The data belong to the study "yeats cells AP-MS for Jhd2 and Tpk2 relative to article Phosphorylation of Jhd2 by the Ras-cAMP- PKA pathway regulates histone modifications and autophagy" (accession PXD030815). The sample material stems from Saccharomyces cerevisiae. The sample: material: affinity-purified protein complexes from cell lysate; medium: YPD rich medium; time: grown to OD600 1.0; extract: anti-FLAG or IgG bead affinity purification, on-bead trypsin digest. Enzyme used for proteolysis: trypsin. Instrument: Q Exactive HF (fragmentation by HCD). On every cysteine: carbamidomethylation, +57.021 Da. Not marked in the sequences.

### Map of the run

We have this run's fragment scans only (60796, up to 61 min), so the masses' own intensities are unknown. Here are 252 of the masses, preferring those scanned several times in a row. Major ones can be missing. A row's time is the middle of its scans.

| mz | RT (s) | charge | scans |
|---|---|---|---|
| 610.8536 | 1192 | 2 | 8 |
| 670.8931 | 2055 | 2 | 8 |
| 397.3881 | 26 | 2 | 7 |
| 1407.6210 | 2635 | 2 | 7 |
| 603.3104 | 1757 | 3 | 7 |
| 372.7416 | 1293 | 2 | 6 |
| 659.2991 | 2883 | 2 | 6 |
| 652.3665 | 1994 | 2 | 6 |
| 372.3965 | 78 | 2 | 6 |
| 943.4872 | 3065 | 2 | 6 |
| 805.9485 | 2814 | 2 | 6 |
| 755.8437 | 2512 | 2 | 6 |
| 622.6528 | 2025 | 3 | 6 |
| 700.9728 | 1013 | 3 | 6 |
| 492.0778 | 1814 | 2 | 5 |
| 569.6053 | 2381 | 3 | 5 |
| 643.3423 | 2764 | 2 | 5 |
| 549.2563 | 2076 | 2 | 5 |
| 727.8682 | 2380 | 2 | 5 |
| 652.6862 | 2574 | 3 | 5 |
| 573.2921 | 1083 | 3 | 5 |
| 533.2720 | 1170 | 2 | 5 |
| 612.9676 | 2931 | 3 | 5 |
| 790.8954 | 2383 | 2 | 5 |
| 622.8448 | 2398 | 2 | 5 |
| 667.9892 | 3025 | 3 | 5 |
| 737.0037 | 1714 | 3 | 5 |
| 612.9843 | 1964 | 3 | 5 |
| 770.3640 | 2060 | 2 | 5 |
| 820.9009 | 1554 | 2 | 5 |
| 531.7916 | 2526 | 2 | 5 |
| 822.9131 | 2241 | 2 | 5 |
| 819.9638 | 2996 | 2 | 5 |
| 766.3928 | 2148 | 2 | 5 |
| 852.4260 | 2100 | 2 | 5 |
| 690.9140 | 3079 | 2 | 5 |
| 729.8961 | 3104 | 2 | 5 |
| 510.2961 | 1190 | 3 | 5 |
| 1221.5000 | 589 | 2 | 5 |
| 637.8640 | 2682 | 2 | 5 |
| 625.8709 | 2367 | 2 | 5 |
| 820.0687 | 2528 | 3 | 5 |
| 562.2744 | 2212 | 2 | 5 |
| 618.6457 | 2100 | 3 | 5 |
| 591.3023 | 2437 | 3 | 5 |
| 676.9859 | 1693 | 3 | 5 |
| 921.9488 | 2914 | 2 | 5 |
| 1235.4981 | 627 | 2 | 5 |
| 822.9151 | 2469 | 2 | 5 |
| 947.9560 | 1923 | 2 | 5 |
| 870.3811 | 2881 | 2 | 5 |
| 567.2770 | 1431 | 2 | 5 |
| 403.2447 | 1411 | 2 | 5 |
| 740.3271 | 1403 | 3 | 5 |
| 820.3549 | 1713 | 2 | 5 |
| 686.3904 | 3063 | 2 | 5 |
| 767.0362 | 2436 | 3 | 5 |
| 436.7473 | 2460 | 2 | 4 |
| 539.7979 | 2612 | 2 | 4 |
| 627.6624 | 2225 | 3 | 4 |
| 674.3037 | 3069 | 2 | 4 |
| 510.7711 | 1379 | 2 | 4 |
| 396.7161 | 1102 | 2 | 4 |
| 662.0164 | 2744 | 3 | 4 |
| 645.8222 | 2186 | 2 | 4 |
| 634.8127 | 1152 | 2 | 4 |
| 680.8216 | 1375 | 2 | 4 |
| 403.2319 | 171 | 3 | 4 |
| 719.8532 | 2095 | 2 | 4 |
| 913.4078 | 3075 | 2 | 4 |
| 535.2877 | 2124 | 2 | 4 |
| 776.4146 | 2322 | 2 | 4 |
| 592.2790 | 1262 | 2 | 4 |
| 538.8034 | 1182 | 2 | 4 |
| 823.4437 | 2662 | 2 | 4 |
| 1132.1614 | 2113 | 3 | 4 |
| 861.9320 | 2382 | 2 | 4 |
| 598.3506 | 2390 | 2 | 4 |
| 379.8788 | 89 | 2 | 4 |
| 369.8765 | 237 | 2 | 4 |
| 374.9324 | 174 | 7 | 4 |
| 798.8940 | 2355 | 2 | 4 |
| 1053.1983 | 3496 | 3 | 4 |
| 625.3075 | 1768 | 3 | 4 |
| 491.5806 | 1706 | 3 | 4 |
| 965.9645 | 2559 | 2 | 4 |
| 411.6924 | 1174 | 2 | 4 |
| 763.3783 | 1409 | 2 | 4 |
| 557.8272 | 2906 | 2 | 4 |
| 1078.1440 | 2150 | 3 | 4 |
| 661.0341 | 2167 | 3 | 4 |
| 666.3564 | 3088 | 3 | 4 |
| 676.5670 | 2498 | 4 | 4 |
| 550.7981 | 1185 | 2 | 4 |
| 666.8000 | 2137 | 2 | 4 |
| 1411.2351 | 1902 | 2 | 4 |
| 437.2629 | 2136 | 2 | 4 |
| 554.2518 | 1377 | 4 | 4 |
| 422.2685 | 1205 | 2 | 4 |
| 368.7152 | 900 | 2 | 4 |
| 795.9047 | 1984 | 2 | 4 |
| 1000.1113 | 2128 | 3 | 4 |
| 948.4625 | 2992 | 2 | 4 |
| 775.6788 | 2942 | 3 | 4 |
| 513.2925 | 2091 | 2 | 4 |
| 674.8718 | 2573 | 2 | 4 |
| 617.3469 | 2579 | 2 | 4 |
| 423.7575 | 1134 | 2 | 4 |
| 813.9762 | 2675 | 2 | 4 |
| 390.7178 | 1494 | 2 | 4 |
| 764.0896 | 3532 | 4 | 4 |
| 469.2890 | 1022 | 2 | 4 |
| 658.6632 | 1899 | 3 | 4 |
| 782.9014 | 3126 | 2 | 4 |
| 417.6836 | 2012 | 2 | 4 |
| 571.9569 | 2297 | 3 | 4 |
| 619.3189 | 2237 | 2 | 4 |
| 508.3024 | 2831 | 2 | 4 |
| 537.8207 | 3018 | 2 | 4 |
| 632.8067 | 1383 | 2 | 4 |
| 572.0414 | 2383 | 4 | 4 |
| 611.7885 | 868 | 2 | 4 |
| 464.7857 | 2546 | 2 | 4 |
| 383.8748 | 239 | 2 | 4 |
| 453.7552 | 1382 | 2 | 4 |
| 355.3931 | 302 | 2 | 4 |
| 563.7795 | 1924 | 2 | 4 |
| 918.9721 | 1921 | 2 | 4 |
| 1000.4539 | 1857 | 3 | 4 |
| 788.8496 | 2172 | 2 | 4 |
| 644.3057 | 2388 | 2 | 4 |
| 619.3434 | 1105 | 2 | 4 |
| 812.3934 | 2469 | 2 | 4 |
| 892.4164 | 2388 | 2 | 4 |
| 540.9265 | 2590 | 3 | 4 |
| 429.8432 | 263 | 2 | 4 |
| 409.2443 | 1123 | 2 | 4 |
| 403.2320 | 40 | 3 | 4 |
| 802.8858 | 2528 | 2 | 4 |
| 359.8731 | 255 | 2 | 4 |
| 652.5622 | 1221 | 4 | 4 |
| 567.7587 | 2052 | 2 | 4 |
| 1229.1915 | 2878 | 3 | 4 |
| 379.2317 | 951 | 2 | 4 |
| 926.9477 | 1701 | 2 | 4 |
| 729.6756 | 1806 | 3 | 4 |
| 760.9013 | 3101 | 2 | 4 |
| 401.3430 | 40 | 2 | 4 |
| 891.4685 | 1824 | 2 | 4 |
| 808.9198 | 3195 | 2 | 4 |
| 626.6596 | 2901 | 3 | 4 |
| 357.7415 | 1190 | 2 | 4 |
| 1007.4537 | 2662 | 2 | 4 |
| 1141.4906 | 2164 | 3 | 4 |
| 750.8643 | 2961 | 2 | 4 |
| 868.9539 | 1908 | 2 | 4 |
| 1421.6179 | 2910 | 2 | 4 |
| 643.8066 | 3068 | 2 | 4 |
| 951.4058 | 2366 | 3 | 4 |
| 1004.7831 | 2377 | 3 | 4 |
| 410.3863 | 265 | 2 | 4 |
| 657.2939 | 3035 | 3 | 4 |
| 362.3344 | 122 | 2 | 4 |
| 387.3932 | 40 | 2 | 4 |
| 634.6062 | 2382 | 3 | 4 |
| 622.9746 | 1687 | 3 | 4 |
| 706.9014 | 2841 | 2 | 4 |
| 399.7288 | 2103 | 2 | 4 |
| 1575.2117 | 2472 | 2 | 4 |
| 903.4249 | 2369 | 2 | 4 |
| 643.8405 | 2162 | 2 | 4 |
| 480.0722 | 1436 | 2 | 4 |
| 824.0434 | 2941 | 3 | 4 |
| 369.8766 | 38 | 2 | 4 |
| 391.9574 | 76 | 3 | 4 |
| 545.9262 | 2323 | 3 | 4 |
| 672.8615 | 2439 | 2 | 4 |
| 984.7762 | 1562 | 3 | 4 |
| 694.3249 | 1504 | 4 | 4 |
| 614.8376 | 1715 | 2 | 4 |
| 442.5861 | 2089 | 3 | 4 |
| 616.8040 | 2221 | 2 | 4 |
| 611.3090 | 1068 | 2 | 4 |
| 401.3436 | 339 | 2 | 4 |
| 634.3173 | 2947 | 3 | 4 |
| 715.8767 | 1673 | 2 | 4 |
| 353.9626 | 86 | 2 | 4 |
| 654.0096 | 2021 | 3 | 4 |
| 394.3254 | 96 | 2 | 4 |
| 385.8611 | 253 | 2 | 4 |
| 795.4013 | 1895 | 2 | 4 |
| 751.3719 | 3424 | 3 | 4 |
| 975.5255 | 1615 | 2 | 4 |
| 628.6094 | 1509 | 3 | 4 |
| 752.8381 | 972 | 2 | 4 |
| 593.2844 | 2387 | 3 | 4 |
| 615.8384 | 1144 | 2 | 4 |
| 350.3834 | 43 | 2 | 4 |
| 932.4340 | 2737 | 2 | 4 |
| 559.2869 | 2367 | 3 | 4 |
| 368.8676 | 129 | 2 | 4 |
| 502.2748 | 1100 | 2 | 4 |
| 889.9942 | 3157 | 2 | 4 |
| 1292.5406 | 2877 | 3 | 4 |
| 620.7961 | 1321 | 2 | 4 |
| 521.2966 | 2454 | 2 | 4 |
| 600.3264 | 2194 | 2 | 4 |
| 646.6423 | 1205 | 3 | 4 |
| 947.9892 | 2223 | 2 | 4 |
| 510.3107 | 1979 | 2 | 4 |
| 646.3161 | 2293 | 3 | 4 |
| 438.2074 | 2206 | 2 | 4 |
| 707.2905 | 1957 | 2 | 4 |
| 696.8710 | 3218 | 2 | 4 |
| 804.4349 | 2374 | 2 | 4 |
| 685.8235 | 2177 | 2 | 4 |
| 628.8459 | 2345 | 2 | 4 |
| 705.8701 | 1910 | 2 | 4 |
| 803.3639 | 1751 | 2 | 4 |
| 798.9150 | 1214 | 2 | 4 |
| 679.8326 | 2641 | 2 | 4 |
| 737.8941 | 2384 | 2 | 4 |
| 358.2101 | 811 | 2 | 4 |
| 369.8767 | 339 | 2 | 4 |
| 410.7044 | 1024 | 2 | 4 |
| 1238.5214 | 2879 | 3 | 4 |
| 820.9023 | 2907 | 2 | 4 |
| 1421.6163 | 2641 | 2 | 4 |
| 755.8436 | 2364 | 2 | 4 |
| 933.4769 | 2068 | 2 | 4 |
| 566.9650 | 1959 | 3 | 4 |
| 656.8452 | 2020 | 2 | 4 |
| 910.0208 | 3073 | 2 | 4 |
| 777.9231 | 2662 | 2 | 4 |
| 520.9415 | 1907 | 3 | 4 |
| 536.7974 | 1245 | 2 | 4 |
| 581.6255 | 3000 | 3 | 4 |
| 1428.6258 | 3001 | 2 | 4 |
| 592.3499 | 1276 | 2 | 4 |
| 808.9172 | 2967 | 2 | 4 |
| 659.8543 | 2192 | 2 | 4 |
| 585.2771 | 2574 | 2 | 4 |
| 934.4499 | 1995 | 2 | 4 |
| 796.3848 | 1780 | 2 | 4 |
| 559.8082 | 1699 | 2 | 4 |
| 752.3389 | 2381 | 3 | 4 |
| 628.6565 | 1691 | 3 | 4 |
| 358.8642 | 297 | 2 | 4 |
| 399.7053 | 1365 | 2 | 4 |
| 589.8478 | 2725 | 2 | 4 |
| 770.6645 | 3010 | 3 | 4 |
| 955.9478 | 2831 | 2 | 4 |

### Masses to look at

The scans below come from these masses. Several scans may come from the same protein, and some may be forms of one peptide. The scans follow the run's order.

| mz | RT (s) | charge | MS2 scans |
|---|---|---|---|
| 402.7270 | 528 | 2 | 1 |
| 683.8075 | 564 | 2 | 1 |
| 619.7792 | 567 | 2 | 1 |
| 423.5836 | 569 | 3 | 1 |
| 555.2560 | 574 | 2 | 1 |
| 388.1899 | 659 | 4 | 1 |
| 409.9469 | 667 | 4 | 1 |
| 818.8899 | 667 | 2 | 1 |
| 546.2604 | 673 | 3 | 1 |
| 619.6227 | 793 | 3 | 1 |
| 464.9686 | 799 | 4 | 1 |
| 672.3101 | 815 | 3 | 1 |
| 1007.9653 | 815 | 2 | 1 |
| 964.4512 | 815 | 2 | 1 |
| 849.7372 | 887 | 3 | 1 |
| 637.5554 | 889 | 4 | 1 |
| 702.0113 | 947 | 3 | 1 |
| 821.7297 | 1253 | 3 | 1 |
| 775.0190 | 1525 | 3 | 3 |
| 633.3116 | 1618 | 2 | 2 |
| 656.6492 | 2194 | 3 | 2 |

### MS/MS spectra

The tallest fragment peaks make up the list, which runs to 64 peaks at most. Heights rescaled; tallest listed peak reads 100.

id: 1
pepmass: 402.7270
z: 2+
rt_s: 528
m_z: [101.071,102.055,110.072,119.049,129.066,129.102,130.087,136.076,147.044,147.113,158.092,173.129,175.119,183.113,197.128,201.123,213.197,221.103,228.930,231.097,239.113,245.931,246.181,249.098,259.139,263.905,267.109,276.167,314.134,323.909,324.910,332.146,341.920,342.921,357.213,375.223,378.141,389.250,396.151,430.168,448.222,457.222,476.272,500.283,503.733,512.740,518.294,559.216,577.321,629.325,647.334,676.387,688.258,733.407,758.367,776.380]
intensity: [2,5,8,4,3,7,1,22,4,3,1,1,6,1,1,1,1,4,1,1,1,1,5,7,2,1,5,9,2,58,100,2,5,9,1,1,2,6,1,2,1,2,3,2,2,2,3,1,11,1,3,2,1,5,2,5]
Leading candidate: AGVTTEVK, probability 0.90
Fragment assignments: y1 +K (147.113), y2 +V (246.181), y3 +E (375.223), y4 +T (476.272), y5 +T (577.321), y6 +V (676.387), y7 +G (733.407), b2 +AG (129.066), y1-H2O (129.102), y1-NH3 (130.087), y3-H2O (357.213), a2 (101.071), imm(E) (102.055)

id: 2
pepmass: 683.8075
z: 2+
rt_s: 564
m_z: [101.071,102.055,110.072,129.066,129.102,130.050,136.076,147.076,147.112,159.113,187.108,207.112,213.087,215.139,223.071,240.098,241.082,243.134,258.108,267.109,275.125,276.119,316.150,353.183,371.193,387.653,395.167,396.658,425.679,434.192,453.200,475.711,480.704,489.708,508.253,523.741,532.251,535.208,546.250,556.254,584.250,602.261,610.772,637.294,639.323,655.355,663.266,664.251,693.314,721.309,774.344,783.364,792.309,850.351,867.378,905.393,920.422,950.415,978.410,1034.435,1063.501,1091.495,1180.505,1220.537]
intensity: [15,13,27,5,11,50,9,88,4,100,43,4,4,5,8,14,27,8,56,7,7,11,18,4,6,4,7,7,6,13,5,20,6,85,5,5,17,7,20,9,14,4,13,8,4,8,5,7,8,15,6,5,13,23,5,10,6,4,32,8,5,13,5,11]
Leading candidate: SVEMHHEQLEQ, probability 0.99
Fragment assignments: y1 +Q (147.076), y2 +E (276.119), y6 (783.364), y7 +H (920.422), y9 +EM (1180.505), b2 +SV (187.108), b3 +E (316.150), b5 +MH (584.250), b6 +H (721.309), b7 +E (850.351), b7 2+ (425.679), b8 +Q (978.410), b8 2+ (489.708), b9 +L (1091.495), b9 2+ (546.250), b10 +E (1220.537), b10 2+ (610.772), y1-H2O (129.066), y1-NH3 (130.050), y2-H2O (258.108), y3-H2O (371.193), y8-NH3 (1034.435), b8-H2O 2+ (480.704), b10-NH3 2+ (602.261), a2 (159.113), a5 (556.254), a6 (693.314), a8 (950.415), a9 (1063.501), internal LE-CO (215.139), internal LE (243.134), internal HE (267.109), internal HH (275.125), internal HEQ (395.167), internal HEQL (508.253), internal EMHH (535.208), imm(Q) (101.071), imm(E) (102.055), imm(H) (110.072)

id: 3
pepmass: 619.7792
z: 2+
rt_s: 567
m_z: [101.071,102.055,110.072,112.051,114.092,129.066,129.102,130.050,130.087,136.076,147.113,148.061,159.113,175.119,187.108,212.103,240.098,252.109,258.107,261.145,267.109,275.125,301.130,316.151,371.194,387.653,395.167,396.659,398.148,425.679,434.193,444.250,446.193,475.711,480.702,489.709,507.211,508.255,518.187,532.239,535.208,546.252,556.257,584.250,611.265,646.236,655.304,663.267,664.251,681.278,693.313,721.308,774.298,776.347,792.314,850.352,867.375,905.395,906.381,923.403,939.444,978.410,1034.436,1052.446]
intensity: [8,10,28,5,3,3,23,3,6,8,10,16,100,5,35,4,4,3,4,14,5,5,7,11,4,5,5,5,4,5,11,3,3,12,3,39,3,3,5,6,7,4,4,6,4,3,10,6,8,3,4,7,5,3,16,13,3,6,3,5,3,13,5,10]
Compared with scan 2, the neutral mass is about 128.06 Da lighter. Recurring here: that scan's b3, b5, b6, b7, b7 2+, b8, b8 2+ and b9 2+. Shifted by that mass: that scan's y2 to 148.061 (y1 here), y6 to 655.304 (y5 here), y9 to 1052.446 (y8 here).
Leading candidate: SVEMHHEQLE, probability 0.99
Fragment assignments: y1 +E (148.061), y2 +L (261.145), y5 +HEQ (655.304), y7 +MH (923.403), y8 +E (1052.446), b2 +SV (187.108), b3 +E (316.151), b5 +MH (584.250), b6 +H (721.308), b7 +E (850.352), b7 2+ (425.679), b8 +Q (978.410), b8 2+ (489.709), b9 2+ +L (546.252), y1-H2O (130.050), y3-H2O (371.194), y7-H2O (905.395), y7-NH3 (906.381), y8-H2O (1034.436), b8-H2O 2+ (480.702), a2 (159.113), a5 (556.257), a6 (693.313), parent-NH3 2+ (611.265), internal EQ-H2O (240.098), internal EQ (258.107), internal HE (267.109), internal HH (275.125), internal HEQ (395.167), internal EMH (398.148), internal HEQL (508.255), internal EMHH (535.208), imm(Q) (101.071), imm(E) (102.055), imm(H) (110.072)

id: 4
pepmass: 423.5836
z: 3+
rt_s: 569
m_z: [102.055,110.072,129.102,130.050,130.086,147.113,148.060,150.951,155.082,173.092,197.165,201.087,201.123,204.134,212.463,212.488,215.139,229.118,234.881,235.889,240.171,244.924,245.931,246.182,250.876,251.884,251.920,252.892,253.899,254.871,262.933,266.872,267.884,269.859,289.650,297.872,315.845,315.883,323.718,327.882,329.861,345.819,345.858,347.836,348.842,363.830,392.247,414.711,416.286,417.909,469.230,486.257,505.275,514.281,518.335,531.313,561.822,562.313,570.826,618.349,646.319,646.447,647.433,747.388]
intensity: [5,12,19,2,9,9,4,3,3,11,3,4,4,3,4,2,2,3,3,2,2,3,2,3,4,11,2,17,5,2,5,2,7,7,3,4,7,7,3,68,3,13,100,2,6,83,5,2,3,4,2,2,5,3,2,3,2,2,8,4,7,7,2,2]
Leading candidate: KLEDHPK(me)FLK, probability 0.35
Fragment assignments: y1 +K (147.113), y3 2+ +FL (204.134), y5 2+ +PK(me) (323.718), y6 2+ +H (392.247), y8 2+ +ED (514.281), y9 2+ +L (570.826), b4 (486.257), b8 2+ (505.275), b9 2+ +L (561.822), y1-H2O (129.102), y1-NH3 (130.086), y9-NH3 2+ (562.313), b4-NH3 (469.230), parent-NH3 3+ (417.909), imm(E) (102.055), imm(H) (110.072)

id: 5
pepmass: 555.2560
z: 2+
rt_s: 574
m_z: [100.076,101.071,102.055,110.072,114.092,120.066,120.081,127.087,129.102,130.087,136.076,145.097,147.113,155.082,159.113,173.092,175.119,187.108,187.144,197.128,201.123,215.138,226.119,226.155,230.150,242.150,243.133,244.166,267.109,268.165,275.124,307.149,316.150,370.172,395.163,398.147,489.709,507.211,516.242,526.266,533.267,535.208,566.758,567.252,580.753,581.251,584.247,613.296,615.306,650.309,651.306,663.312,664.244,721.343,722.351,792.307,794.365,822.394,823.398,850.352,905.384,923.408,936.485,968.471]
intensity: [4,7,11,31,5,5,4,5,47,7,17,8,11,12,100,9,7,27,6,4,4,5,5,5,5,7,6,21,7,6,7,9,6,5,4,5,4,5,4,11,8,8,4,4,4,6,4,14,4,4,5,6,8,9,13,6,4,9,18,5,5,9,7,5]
Relative to scan 3, the neutral mass is about 129.05 Da lighter. Shared peaks include that scan's b2, b3, b5, b7 and b8 2+. Moved by the same mass: scan 3's y5 to 526.266 (y4 here), y7 to 794.365 (y6 here), y8 to 923.408 (y7 here).
Leading candidate: SVEMHHEQL, probability 0.99
Fragment assignments: y4 (526.266), y5 +H (663.312), y6 +M (794.365), y7 +E (923.408), b2 +SV (187.108), b3 +E (316.150), b5 +MH (584.247), b7 +HE (850.352), b8 2+ +Q (489.709), y1-H2O (114.092), y2-H2O (242.150), y2-NH3 (243.133), y7-H2O (905.384), a2 (159.113), internal EMH (398.147), internal EMHH (535.208), imm(Q) (101.071), imm(E) (102.055), imm(H) (110.072)

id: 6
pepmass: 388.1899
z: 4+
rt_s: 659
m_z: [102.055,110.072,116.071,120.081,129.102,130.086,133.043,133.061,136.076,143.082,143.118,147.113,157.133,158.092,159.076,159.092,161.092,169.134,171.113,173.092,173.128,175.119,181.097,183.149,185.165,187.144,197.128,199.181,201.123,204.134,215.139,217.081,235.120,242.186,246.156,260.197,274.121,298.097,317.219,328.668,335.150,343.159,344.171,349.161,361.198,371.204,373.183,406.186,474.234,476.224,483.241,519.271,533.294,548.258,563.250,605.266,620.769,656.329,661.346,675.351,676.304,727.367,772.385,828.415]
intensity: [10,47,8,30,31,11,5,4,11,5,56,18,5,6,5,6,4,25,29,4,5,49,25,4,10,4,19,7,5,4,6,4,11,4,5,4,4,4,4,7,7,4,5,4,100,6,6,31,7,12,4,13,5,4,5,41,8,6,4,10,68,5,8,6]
Leading candidate: PVLDCHTAHIACR, probability 0.99
Fragment assignments: y1 +R (175.119), y2 +C (335.150), y3 +A (406.186), y4 +I (519.271), y5 +H (656.329), y5 2+ (328.668), y6 +A (727.367), y7 +T (828.415), y8 2+ +H (483.241), y9 2+ +C (563.250), y10 2+ +D (620.769), b2 +PV (197.128), y1-NH3 (158.092), y8-H2O 2+ (474.234), a2 (169.134), imm(H) (110.072), imm(C(cam)) (133.043)

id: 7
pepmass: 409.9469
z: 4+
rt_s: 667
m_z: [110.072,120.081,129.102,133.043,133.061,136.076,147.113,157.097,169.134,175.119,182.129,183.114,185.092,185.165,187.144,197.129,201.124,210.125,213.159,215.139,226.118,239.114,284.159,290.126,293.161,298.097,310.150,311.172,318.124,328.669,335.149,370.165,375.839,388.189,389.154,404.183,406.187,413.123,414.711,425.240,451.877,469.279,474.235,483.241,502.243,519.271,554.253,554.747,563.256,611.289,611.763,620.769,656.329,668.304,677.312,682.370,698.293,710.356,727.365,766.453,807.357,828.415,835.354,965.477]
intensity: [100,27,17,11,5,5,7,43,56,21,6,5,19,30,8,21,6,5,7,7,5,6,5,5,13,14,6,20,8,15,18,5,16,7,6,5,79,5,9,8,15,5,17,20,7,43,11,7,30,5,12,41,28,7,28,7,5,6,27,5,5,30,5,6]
Against scan 6, this peptide measures about 87.03 Da heavier. The peaks in common include that scan's y4, y5, y5 2+, y6, y7, y8 2+, y9 2+ and y10 2+. Shifted by that mass: scan 6's b2 to 284.159 (b3 here).
Leading candidate: SPVLDCHTAHIACR, probability 0.99
Fragment assignments: y1 +R (175.119), y2 +C (335.149), y3 +A (406.187), y4 +I (519.271), y5 +H (656.329), y5 2+ (328.669), y6 +A (727.365), y7 +T (828.415), y7 2+ (414.711), y8 +H (965.477), y8 2+ (483.241), y9 2+ +C (563.256), y9 3+ (375.839), y10 2+ +D (620.769), y11 2+ +L (677.312), y11 3+ (451.877), y13 4+ +PV (388.189), b2 +SP (185.092), b3 +V (284.159), y2-NH3 (318.124), y4-NH3 (502.243), y8-H2O 2+ (474.235), y9-H2O 2+ (554.253), y9-NH3 2+ (554.747), y10-H2O 2+ (611.763), y11-H2O 2+ (668.304), a2 (157.097), internal PV-CO (169.134), internal VL-CO (185.165), internal PV (197.129), internal VL (213.159), internal HT (239.114), internal CH (298.097), internal HTA (310.150), internal DCH (413.123), internal PVLD (425.240), imm(H) (110.072), imm(C(cam)) (133.043)

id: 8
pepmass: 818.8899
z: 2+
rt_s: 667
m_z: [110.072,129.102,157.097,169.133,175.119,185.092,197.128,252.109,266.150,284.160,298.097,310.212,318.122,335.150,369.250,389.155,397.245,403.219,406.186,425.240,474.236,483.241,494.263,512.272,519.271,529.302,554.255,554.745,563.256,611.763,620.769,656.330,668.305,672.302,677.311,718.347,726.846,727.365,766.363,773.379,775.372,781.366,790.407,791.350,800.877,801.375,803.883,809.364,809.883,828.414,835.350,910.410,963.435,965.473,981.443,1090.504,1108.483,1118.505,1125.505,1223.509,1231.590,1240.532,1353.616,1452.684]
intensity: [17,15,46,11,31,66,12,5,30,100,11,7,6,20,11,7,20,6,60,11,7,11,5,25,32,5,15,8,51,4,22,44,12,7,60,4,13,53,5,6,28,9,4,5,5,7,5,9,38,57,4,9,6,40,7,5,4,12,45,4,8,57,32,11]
Same neutral mass as scan 7, in a different charge state and at about the same time. Recurring here: scan 7's y5, y6, y7, y8, y8 2+, y9 2+, y10 2+ and y11 2+.
Leading candidate: SPVLDCHTAHIACR, probability 0.99
Fragment assignments: y1 +R (175.119), y2 +C (335.150), y3 +A (406.186), y4 +I (519.271), y5 +H (656.330), y6 +A (727.365), y7 +T (828.414), y8 +H (965.473), y8 2+ (483.241), y9 +C (1125.505), y9 2+ (563.256), y10 +D (1240.532), y10 2+ (620.769), y11 +L (1353.616), y11 2+ (677.311), y12 +V (1452.684), y12 2+ (726.846), y13 2+ +P (775.372), b2 +SP (185.092), b3 +V (284.160), b4 +L (397.245), b5 +D (512.272), b6 +C (672.302), b7 +H (809.364), b8 +T (910.410), b9 +A (981.443), b10 +H (1118.505), b11 +I (1231.590), y2-NH3 (318.122), y8-H2O 2+ (474.236), y9-NH3 (1108.483), y9-H2O 2+ (554.255), y9-NH3 2+ (554.745), y10-NH3 (1223.509), y10-H2O 2+ (611.763), y11-H2O 2+ (668.305), y13-H2O 2+ (766.363), b3-H2O (266.150), b5-H2O (494.263), b7-H2O (791.350), b9-H2O (963.435), a2 (157.097), a4 (369.250), a7 (781.366), a10 (1090.504), parent-H2O 2+ (809.883), internal PV-CO (169.133), internal PV (197.128), internal CH (298.097), internal PVL (310.212), internal PVLD (425.240), imm(H) (110.072)

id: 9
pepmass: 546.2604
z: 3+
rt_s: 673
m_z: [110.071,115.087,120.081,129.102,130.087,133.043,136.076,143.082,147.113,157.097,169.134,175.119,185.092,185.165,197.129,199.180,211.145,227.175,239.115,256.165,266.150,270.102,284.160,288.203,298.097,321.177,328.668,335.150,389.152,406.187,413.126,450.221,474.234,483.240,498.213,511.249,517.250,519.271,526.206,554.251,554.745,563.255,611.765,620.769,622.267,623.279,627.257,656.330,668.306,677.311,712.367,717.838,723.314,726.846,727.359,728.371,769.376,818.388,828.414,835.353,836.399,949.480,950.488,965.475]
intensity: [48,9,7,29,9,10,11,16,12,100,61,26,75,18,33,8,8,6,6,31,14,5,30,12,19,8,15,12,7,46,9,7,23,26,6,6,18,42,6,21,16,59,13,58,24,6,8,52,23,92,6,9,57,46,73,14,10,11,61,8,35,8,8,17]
The same neutral mass as scan 7, in a different charge state and at about the same time. Shared peaks include that scan's y5, y5 2+, y7, y8, y8 2+, y9 2+, y10 2+ and y11 2+.
Leading candidate: SPVLDCHTAHIACR, probability 0.99
Fragment assignments: y1 +R (175.119), y2 +C (335.150), y3 +A (406.187), y4 +I (519.271), y5 +H (656.330), y5 2+ (328.668), y7 +TA (828.414), y8 +H (965.475), y8 2+ (483.240), y9 2+ +C (563.255), y10 2+ +D (620.769), y11 2+ +L (677.311), y12 2+ +V (726.846), y13 3+ +P (517.250), b2 +SP (185.092), b3 +V (284.160), y8-H2O 2+ (474.234), y9-H2O 2+ (554.251), y9-NH3 2+ (554.745), y10-H2O 2+ (611.765), y11-H2O 2+ (668.306), y12-H2O 2+ (717.838), b3-H2O (266.150), a2 (157.097), a3 (256.165), internal PV-CO (169.134), internal PV (197.129), internal HT (239.115), internal CH-CO (270.102), internal CH (298.097), internal DCH (413.126), internal LDCH (526.206), imm(H) (110.071), imm(C(cam)) (133.043)

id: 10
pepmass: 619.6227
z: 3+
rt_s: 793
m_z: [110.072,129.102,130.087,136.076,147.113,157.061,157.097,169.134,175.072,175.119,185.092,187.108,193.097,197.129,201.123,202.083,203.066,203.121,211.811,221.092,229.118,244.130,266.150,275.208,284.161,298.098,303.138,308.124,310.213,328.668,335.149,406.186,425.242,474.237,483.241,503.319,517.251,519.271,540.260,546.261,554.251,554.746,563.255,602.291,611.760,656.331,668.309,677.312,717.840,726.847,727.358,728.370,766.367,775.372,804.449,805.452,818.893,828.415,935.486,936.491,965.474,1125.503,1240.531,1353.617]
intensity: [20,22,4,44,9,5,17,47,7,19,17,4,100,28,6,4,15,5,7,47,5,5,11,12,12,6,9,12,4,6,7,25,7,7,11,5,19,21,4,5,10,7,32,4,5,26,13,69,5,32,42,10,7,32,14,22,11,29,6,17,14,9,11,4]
Relative to scan 8, the neutral mass is about 220.08 Da heavier. The peaks in common include scan 8's y8 2+, y9, y9 2+, y10, y11, y11 2+, y12 2+ and y13 2+.
Leading candidate: GYSPVLDCHTAHIACR, probability 0.99
Fragment assignments: y1 +R (175.119), y2 +C (335.149), y3 +A (406.186), y4 +I (519.271), y5 +H (656.331), y5 2+ (328.668), y7 +TA (828.415), y8 +H (965.474), y8 2+ (483.241), y9 +C (1125.503), y9 2+ (563.255), y10 +D (1240.531), y11 +L (1353.617), y11 2+ (677.312), y12 2+ +V (726.847), y13 2+ +P (775.372), y13 3+ (517.251), y14 2+ +S (818.893), y14 3+ (546.261), b2 +GY (221.092), b3 +S (308.124), y8-H2O 2+ (474.237), y9-H2O 2+ (554.251), y9-NH3 2+ (554.746), y10-H2O 2+ (611.760), y11-H2O 2+ (668.309), y12-H2O 2+ (717.840), y13-H2O 2+ (766.367), a2 (193.097), internal SP-CO (157.097), internal PV-CO (169.134), internal SP (185.092), internal PV (197.129), internal LD-CO (201.123), internal LD (229.118), internal SPV-H2O (266.150), internal SPV (284.161), internal CH (298.098), internal PVL (310.213), internal PVLD (425.242), imm(H) (110.072), imm(Y) (136.076)

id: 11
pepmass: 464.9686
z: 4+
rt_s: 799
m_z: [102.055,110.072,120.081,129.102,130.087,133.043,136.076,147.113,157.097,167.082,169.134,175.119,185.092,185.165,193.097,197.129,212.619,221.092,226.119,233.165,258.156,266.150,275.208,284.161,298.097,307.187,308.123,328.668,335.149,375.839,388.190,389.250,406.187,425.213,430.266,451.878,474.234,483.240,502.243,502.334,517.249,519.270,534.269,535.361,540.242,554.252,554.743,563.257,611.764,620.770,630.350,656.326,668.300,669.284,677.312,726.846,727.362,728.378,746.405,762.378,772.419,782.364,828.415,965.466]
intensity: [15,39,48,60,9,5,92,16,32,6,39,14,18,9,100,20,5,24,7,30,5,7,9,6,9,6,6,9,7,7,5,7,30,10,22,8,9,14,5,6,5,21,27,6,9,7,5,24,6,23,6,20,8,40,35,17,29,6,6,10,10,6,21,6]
Same neutral mass as scan 10, in a different charge state and at about the same time. The peaks in common include scan 10's y5 2+, y7, y8, y8 2+, y9 2+, y11 2+, y12 2+ and y13 3+.
Leading candidate: GYSPVLDCHTAHIACR, probability 0.99
Fragment assignments: y1 +R (175.119), y2 +C (335.149), y3 +A (406.187), y4 +I (519.270), y5 +H (656.326), y5 2+ (328.668), y6 +A (727.362), y7 +T (828.415), y8 +H (965.466), y8 2+ (483.240), y9 2+ +C (563.257), y9 3+ (375.839), y10 2+ +D (620.770), y11 2+ +L (677.312), y11 3+ (451.878), y12 2+ +V (726.846), y13 3+ +P (517.249), y13 4+ (388.190), b2 +GY (221.092), b3 +S (308.123), y4-NH3 (502.243), y8-H2O 2+ (474.234), y9-H2O 2+ (554.252), y9-NH3 2+ (554.743), y10-H2O 2+ (611.764), y11-H2O 2+ (668.300), a2 (193.097), internal SP-CO (157.097), internal SP-H2O (167.082), internal PV-CO (169.134), internal SP (185.092), internal PV (197.129), internal SPV-H2O (266.150), internal SPV (284.161), internal CH (298.097), imm(H) (110.072), imm(C(cam)) (133.043), imm(Y) (136.076)

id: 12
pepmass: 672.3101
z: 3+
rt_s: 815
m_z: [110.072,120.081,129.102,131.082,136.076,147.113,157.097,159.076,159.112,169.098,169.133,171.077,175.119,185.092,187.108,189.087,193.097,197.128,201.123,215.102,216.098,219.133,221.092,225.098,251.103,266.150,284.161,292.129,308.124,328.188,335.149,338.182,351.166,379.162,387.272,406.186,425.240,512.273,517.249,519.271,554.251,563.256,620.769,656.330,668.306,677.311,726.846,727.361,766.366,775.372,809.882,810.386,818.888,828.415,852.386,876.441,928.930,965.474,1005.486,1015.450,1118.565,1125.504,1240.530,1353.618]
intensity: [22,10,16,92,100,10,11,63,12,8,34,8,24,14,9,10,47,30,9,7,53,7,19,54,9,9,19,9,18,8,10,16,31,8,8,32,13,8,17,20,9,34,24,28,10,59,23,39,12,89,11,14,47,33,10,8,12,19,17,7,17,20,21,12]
Against scan 10, this peptide measures about 158.06 Da heavier. Recurring here: that scan's y8, y9, y10, y11, y11 2+, y12 2+, y13 2+ and y14 2+. Moved by the same mass: that scan's b2 to 379.162 (b4 here).
Leading candidate: SAGYSPVLDCHTAHIACR, probability 0.99
Fragment assignments: y1 +R (175.119), y2 +C (335.149), y3 +A (406.186), y4 +I (519.271), y5 +H (656.330), y6 +A (727.361), y7 +T (828.415), y8 +H (965.474), y9 +C (1125.504), y10 +D (1240.530), y10 2+ (620.769), y11 +L (1353.618), y11 2+ (677.311), y12 2+ +V (726.846), y13 2+ +P (775.372), y14 2+ +S (818.888), y16 2+ +GY (928.930), b2 +SA (159.076), b3 +G (216.098), b4 +Y (379.162), y9-H2O 2+ (554.251), y11-H2O 2+ (668.306), y13-H2O 2+ (766.366), y14-H2O 2+ (809.882), a2 (131.082), a4 (351.166), internal SP-CO (157.097), internal PV-CO (169.133), internal SP (185.092), internal GY-CO (193.097), internal PV (197.128), internal GY (221.092), internal YS (251.103), internal SPV-H2O (266.150), internal SPV (284.161), internal AGY (292.129), internal GYS (308.124), internal VLD (328.188), internal PVLD (425.240), imm(H) (110.072), imm(Y) (136.076), y14-H2O 2+ iso1 (810.386)

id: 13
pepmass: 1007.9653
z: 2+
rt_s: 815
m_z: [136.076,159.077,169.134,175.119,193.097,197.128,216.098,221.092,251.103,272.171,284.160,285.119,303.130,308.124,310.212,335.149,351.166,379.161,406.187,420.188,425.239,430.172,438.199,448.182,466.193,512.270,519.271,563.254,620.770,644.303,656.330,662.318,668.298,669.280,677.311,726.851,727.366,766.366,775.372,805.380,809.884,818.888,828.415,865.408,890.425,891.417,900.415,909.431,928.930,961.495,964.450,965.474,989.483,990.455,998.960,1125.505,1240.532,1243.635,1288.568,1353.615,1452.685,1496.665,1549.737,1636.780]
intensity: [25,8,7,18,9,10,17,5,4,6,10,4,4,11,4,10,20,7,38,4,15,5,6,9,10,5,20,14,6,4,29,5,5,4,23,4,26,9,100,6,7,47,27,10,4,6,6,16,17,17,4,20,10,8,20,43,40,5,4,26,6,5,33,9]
Same neutral mass as scan 12, at another charge and at about the same time. Recurring here: that scan's y10, y10 2+, y11, y11 2+, y12 2+, y13 2+, y14 2+ and y16 2+.
Leading candidate: SAGYSPVLDCHTAHIACR, probability 0.99
Fragment assignments: y1 +R (175.119), y2 +C (335.149), y3 +A (406.187), y4 +I (519.271), y5 +H (656.330), y6 +A (727.366), y7 +T (828.415), y8 +H (965.474), y9 +C (1125.505), y10 +D (1240.532), y10 2+ (620.770), y11 +L (1353.615), y11 2+ (677.311), y12 +V (1452.685), y12 2+ (726.851), y13 +P (1549.737), y13 2+ (775.372), y14 +S (1636.780), y14 2+ (818.888), y15 2+ +Y (900.415), y16 2+ +G (928.930), y17 2+ +A (964.450), b2 +SA (159.077), b3 +G (216.098), b4 +Y (379.161), b5 +S (466.193), b7 +PV (662.318), b9 +LD (890.425), b12 +CHT (1288.568), b14 +AH (1496.665), b15 2+ +I (805.380), y13-H2O 2+ (766.366), y14-H2O 2+ (809.884), y15-H2O 2+ (891.417), b5-H2O (448.182), b7-H2O (644.303), a4 (351.166), a5 (438.199), parent-H2O 2+ (998.960), internal PV-CO (169.134), internal GY-CO (193.097), internal PV (197.128), internal GY (221.092), internal YS (251.103), internal SPV (284.160), internal GYS (308.124), internal PVL (310.212), internal PVLD (425.239), imm(Y) (136.076)

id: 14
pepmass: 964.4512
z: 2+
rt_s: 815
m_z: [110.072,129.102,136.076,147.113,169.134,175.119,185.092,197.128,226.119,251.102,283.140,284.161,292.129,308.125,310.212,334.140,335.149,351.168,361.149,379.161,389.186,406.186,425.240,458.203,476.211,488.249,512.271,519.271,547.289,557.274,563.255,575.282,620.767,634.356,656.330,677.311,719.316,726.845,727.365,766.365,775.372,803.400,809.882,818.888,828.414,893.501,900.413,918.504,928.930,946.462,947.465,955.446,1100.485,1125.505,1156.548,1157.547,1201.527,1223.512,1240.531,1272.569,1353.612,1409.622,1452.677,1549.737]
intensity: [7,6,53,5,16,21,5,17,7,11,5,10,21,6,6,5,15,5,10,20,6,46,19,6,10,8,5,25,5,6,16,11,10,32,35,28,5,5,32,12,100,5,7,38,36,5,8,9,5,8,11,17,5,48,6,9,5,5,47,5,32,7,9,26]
Relative to scan 10, the neutral mass is about 71.04 Da heavier. Recurring here: scan 10's y9, y9 2+, y10, y11, y11 2+, y12 2+, y13 2+ and y14 2+. Shifted by that mass: that scan's b2 to 292.129 (b3 here), b3 to 379.161 (b4 here).
Leading candidate: AGYSPVLDCHTAHIACR, probability 0.99
Fragment assignments: y1 +R (175.119), y2 +C (335.149), y3 +A (406.186), y4 +I (519.271), y5 +H (656.330), y6 +A (727.365), y7 +T (828.414), y9 +CH (1125.505), y9 2+ (563.255), y10 +D (1240.531), y10 2+ (620.767), y11 +L (1353.612), y11 2+ (677.311), y12 +V (1452.677), y12 2+ (726.845), y13 +P (1549.737), y13 2+ (775.372), y14 2+ +S (818.888), y15 2+ +Y (900.413), y16 2+ +G (928.930), b3 +AGY (292.129), b4 +S (379.161), b5 +P (476.211), b6 +V (575.282), b8 +LD (803.400), b10 +CH (1100.485), b11 +T (1201.527), b12 +A (1272.569), b13 +H (1409.622), y8-H2O (947.465), y10-NH3 (1223.512), y13-H2O 2+ (766.365), y14-H2O 2+ (809.882), b4-H2O (361.149), b5-H2O (458.203), b6-H2O (557.274), a4 (351.168), a6 (547.289), parent-H2O 2+ (955.446), internal PV-CO (169.134), internal SP (185.092), internal PV (197.128), internal YS (251.102), internal SPV (284.161), internal GYS (308.125), internal PVL (310.212), internal PVLD (425.240), imm(H) (110.072), imm(Y) (136.076)

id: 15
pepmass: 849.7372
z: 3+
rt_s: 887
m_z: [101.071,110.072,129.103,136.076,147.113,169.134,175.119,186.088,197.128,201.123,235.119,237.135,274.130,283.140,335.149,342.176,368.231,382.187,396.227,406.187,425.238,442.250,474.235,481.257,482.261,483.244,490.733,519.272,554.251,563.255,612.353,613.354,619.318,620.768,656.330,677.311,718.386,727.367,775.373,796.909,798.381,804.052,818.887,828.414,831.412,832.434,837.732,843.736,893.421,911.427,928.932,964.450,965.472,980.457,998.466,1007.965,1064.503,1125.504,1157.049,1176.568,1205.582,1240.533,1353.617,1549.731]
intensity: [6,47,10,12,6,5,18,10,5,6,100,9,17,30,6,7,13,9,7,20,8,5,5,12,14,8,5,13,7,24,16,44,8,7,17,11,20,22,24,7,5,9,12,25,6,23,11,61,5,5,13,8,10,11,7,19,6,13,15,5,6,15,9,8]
Against scan 13, the neutral mass is about 532.27 Da heavier. Shared peaks include that scan's y10 2+, y11, y11 2+, y13, y13 2+, y14 2+, y16 2+ and y17 2+. Shifted by that mass: scan 13's b5 to 998.466 (b10 here).
Leading candidate: HPGQISAGYSPVLDCHTAHIACR, probability 0.99
Fragment assignments: y1 +R (175.119), y2 +C (335.149), y3 +A (406.187), y4 +I (519.272), y5 +H (656.330), y6 +A (727.367), y7 +T (828.414), y8 +H (965.472), y8 2+ (483.244), y9 +C (1125.504), y9 2+ (563.255), y10 +D (1240.533), y10 2+ (620.768), y11 +L (1353.617), y11 2+ (677.311), y13 +PV (1549.731), y13 2+ (775.373), y14 2+ +S (818.887), y16 2+ +GY (928.932), y17 2+ +A (964.450), y18 2+ +S (1007.965), y19 2+ +I (1064.503), y21 2+ +GQ (1157.049), y22 2+ +P (1205.582), y22 3+ (804.052), b2 +HP (235.119), b10 (998.466), y8-H2O 2+ (474.235), y9-H2O 2+ (554.251), b3-H2O (274.130), b9-H2O (893.421), b10-H2O (980.457), b10-H2O 2+ (490.733), parent-H2O 3+ (843.736), internal PV-CO (169.134), internal GQ (186.088), internal PV (197.128), internal IS (201.123), internal PGQ (283.140), internal PGQI (396.227), internal PVLD (425.238), imm(Q) (101.071), imm(H) (110.072), imm(Y) (136.076)

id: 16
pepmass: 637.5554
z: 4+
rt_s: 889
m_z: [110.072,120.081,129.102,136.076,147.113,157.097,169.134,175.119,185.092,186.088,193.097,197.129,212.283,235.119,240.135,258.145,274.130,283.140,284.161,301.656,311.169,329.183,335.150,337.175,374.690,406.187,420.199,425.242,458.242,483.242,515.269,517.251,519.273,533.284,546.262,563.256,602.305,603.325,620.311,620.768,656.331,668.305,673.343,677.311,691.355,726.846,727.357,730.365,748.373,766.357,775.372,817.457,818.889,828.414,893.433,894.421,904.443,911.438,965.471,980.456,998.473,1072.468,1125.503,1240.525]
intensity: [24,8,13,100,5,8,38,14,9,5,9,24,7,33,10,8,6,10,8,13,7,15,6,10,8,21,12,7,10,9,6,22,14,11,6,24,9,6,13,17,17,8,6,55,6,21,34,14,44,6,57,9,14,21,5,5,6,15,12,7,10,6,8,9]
Same neutral mass as scan 15, in a different charge state and at about the same time. The peaks in common include that scan's y8 2+, y9, y9 2+, y10, y10 2+, y11 2+, y13 2+ and y14 2+.
Leading candidate: HPGQISAGYSPVLDCHTAHIACR, probability 0.99
Fragment assignments: y1 +R (175.119), y2 +C (335.150), y3 +A (406.187), y4 +I (519.273), y5 +H (656.331), y7 +TA (828.414), y8 +H (965.471), y8 2+ (483.242), y9 +C (1125.503), y9 2+ (563.256), y10 +D (1240.525), y10 2+ (620.768), y11 2+ +L (677.311), y12 2+ +V (726.846), y13 2+ +P (775.372), y13 3+ (517.251), y14 2+ +S (818.889), y14 3+ (546.262), b2 +HP (235.119), b4 +GQ (420.199), b5 +I (533.284), b6 +S (620.311), b7 +A (691.355), b8 +G (748.373), b8 2+ (374.690), b9 +Y (911.438), b10 +S (998.473), y11-H2O 2+ (668.305), b3-H2O (274.130), b5-H2O (515.269), b6-H2O (602.305), b6-H2O 2+ (301.656), b7-H2O (673.343), b7-H2O 2+ (337.175), b8-H2O (730.365), b9-H2O (893.433), b10-H2O (980.456), internal SP-CO (157.097), internal PV-CO (169.134), internal SP (185.092), internal GQ (186.088), internal PV (197.129), internal PGQ (283.140), internal SPV (284.161), internal QIS-H2O (311.169), internal QIS (329.183), internal PVLD (425.242), imm(H) (110.072), imm(Y) (136.076)

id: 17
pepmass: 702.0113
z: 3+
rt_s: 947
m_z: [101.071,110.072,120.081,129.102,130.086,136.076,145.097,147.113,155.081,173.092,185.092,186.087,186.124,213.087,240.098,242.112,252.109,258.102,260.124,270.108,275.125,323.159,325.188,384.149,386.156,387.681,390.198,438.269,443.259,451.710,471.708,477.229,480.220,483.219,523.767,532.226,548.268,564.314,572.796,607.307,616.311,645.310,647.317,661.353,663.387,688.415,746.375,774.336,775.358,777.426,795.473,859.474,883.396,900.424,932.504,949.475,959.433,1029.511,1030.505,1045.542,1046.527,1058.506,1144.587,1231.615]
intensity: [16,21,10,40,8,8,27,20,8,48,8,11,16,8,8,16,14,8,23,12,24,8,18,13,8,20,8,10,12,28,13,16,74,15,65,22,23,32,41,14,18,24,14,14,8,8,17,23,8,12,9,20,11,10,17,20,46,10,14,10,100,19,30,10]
Leading candidate: HHEQLEQGVPGDNVGFNVK, probability 0.99
Fragment assignments: y1 +K (147.113), y5 (564.314), y6 +V (663.387), y7 +N (777.426), y9 +GD (949.475), y10 +P (1046.527), y10 2+ (523.767), b2 +HH (275.125), b4 +EQ (532.226), b5 +L (645.310), b5 2+ (323.159), b6 2+ +E (387.681), b7 2+ +Q (451.710), b8 +G (959.433), b8 2+ (480.220), b9 +V (1058.506), y1-H2O (129.102), y1-NH3 (130.086), b3-H2O (386.156), b4-NH3 2+ (258.102), b8-NH3 2+ (471.708), a9 (1030.505), internal PG (155.081), internal QG (186.087), internal PGD (270.108), internal PGDN (384.149), internal PGDNV (483.219), imm(Q) (101.071), imm(H) (110.072), imm(F) (120.081)

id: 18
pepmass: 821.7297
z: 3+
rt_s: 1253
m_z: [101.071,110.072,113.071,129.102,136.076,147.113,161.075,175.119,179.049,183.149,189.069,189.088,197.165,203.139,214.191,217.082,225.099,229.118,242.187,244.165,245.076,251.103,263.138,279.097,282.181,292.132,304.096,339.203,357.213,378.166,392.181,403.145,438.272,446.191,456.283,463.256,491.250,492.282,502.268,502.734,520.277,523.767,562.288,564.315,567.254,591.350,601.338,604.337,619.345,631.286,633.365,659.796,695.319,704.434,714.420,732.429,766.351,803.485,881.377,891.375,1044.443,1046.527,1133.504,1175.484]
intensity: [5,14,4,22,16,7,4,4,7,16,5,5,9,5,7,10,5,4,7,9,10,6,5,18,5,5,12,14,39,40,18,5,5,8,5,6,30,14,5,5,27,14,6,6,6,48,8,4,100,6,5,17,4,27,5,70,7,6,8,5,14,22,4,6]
Relative to scan 17, this peptide measures about 359.16 Da heavier. Recurring here: scan 17's y1, y5, y10 and y10 2+. Shifted by that mass, divided by the ion's charge: scan 17's b4 to 891.375 (b7 here), b5 2+ to 502.734 (b8 2+ here), b6 2+ to 567.254 (b9 2+ here), b7 2+ to 631.286 (b10 2+ here), b8 2+ to 659.796 (b11 2+ here).
Leading candidate: VEMHHEQLEQGVPGDNVGFNVK, probability 0.90
Fragment assignments: y1 +K (147.113), y5 (564.315), y10 (1046.527), y10 2+ (523.767), b2 +VE (229.118), b7 (891.375), b7 2+ (446.191), b8 2+ +L (502.734), b9 +E (1133.504), b9 2+ (567.254), b10 2+ +Q (631.286), b11 2+ +G (659.796), y1-H2O (129.102), imm(Q) (101.071), imm(H) (110.072)

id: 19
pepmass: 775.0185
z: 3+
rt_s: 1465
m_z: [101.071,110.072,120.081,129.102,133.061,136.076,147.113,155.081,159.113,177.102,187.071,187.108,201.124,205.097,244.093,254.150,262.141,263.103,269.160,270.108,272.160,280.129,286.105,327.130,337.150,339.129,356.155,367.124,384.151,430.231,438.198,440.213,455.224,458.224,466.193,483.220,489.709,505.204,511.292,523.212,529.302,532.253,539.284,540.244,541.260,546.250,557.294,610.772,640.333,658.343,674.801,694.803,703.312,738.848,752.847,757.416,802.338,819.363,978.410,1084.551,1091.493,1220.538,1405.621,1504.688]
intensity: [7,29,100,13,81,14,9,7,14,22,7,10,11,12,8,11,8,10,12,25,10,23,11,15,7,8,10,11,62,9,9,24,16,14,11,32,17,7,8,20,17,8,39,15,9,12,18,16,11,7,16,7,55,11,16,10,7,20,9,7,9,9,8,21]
Relative to scan 2, this peptide measures about 956.43 Da heavier. The peaks in common include that scan's b2, b8, b8 2+, b9, b9 2+, b10 and b10 2+.
Leading candidate: SVEMHHEQLEQGVPGDNVGFN, probability 0.99
Fragment assignments: y1 +N (133.061), y2 +F (280.129), y3 +G (337.150), y8 (819.363), b2 +SV (187.108), b8 (978.410), b8 2+ (489.709), b9 +L (1091.493), b9 2+ (546.250), b10 +E (1220.538), b10 2+ (610.772), b11 2+ +Q (674.801), b12 +G (1405.621), b12 2+ (703.312), b13 +V (1504.688), b13 2+ (752.847), y2-NH3 (263.103), y8-NH3 (802.338), b12-NH3 2+ (694.803), a2 (159.113), internal PG (155.081), internal GF-CO (177.102), internal GF (205.097), internal GVP (254.150), internal PGD (270.108), internal PGDN (384.151), internal PGDNV (483.220), internal PGDNVG (540.244), imm(Q) (101.071), imm(H) (110.072), imm(F) (120.081)

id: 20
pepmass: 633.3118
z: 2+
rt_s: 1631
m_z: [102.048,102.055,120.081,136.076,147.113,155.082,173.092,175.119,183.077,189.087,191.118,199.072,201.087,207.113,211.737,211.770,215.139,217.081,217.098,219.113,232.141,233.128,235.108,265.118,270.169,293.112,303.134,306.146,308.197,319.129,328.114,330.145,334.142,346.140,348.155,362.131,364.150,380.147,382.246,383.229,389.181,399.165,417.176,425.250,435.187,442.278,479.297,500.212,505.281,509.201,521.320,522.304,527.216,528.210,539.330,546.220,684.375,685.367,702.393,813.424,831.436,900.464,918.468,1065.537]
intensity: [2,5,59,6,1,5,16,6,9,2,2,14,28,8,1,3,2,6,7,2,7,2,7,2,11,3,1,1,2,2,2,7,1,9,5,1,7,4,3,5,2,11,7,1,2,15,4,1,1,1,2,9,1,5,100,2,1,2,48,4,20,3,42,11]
Leading candidate: EAFSEYPPLGR, probability 0.99
Fragment assignments: y1 +R (175.119), y2 +G (232.141), y4 +PL (442.278), y5 +P (539.330), y5 2+ (270.169), y6 +Y (702.393), y7 +E (831.436), y8 +S (918.468), y9 +F (1065.537), b2 +EA (201.087), b3 +F (348.155), b4 +S (435.187), y4-NH3 (425.250), y5-NH3 (522.304), y6-NH3 (685.367), y7-H2O (813.424), y8-H2O (900.464), b2-H2O (183.077), b3-H2O (330.145), b4-H2O (417.176), b5-H2O (546.220), a1 (102.055), a2 (173.092), internal SE-CO (189.087), internal AF-CO (191.118), internal SE-H2O (199.072), internal FS-CO (207.113), internal SE (217.081), internal FS-H2O (217.098), internal AF (219.113), internal FS (235.108), internal EY-CO (265.118), internal EY (293.112), internal AFS (306.146), internal PPL (308.197), internal FSE-H2O (346.140), internal FSE (364.150), internal SEY (380.147), internal FSEY (527.216), imm(F) (120.081), imm(Y) (136.076)

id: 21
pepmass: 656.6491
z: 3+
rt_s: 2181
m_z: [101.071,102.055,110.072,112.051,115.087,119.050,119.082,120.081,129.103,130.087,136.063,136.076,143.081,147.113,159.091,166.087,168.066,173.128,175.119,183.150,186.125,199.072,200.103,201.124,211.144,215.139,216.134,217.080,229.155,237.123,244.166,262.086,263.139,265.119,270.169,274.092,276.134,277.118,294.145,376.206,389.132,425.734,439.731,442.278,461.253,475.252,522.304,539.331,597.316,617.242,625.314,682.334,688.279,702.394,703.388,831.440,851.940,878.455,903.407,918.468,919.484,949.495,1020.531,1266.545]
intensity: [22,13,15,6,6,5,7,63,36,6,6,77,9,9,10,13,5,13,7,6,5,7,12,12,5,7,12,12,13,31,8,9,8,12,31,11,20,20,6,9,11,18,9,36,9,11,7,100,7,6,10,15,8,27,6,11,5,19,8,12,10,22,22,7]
Relative to scan 20, the neutral mass is about 702.32 Da heavier. The peaks in common include scan 20's y1, y4, y5, y5 2+, y6, y7 and y8. Shifted by that mass: scan 20's b2 to 903.407 (b8 here).
Leading candidate: SKPMCVEAFSEYPPLGR, probability 0.99
Fragment assignments: y1 +R (175.119), y4 +PLG (442.278), y5 +P (539.331), y5 2+ (270.169), y6 +Y (702.394), y7 +E (831.440), y8 +S (918.468), b2 +SK (216.134), b8 (903.407), b11 +FSE (1266.545), y5-NH3 (522.304), internal PL-CO (183.150), internal SE-H2O (199.072), internal PL (211.144), internal SE (217.080), internal PMC (389.132), internal PMCVE (617.242), internal PMCVEA (688.279), imm(E) (102.055), imm(F) (120.081), imm(Y) (136.076)

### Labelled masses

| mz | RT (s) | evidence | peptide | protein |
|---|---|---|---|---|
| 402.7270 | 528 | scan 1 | AGVTTEVK | TEF1 |
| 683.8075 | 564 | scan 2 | SVEMHHEQLEQ | TEF1 |
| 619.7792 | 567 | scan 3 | SVEMHHEQLE | TEF1 |
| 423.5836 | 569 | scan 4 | KLEDHPK(me)FLK (only a guess) | TEF1, if the peptide is right |
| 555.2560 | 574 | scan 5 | SVEMHHEQL | TEF1 |
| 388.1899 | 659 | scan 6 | PVLDCHTAHIACR | TEF1 |
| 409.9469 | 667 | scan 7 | SPVLDCHTAHIACR | TEF1 |
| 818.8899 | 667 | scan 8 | SPVLDCHTAHIACR | TEF1 |
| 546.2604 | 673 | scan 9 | SPVLDCHTAHIACR | TEF1 |
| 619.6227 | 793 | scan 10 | GYSPVLDCHTAHIACR | TEF1 |
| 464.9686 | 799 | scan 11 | GYSPVLDCHTAHIACR | TEF1 |
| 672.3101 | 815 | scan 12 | SAGYSPVLDCHTAHIACR | TEF1 |
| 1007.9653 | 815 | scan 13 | SAGYSPVLDCHTAHIACR | TEF1 |
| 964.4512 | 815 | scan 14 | AGYSPVLDCHTAHIACR | TEF1 |
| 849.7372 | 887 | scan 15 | HPGQISAGYSPVLDCHTAHIACR | TEF1 |
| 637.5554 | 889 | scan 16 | HPGQISAGYSPVLDCHTAHIACR | TEF1 |
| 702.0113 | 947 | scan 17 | HHEQLEQGVPGDNVGFNVK | TEF1 |
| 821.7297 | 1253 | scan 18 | VEMHHEQLEQGVPGDNVGFNVK | TEF1 |
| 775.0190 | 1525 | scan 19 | SVEMHHEQLEQGVPGDNVGFN | TEF1 |
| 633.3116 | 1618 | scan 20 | EAFSEYPPLGR | TEF1 |
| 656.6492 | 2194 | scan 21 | SKPMCVEAFSEYPPLGR | TEF1 |

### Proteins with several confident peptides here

- Scans 1, 2, 3, 5, 6, 7, 8, 9, 10, 11, 12, 13, 14, 15, 16, 17, 18, 19, 20 and 21: 15 peptides of Elongation factor 1-alpha (TEF1, P02994). These scans cover residues 281-311, 347-369 and 405-421 of its 458 residues. Scan 4 may belong here too.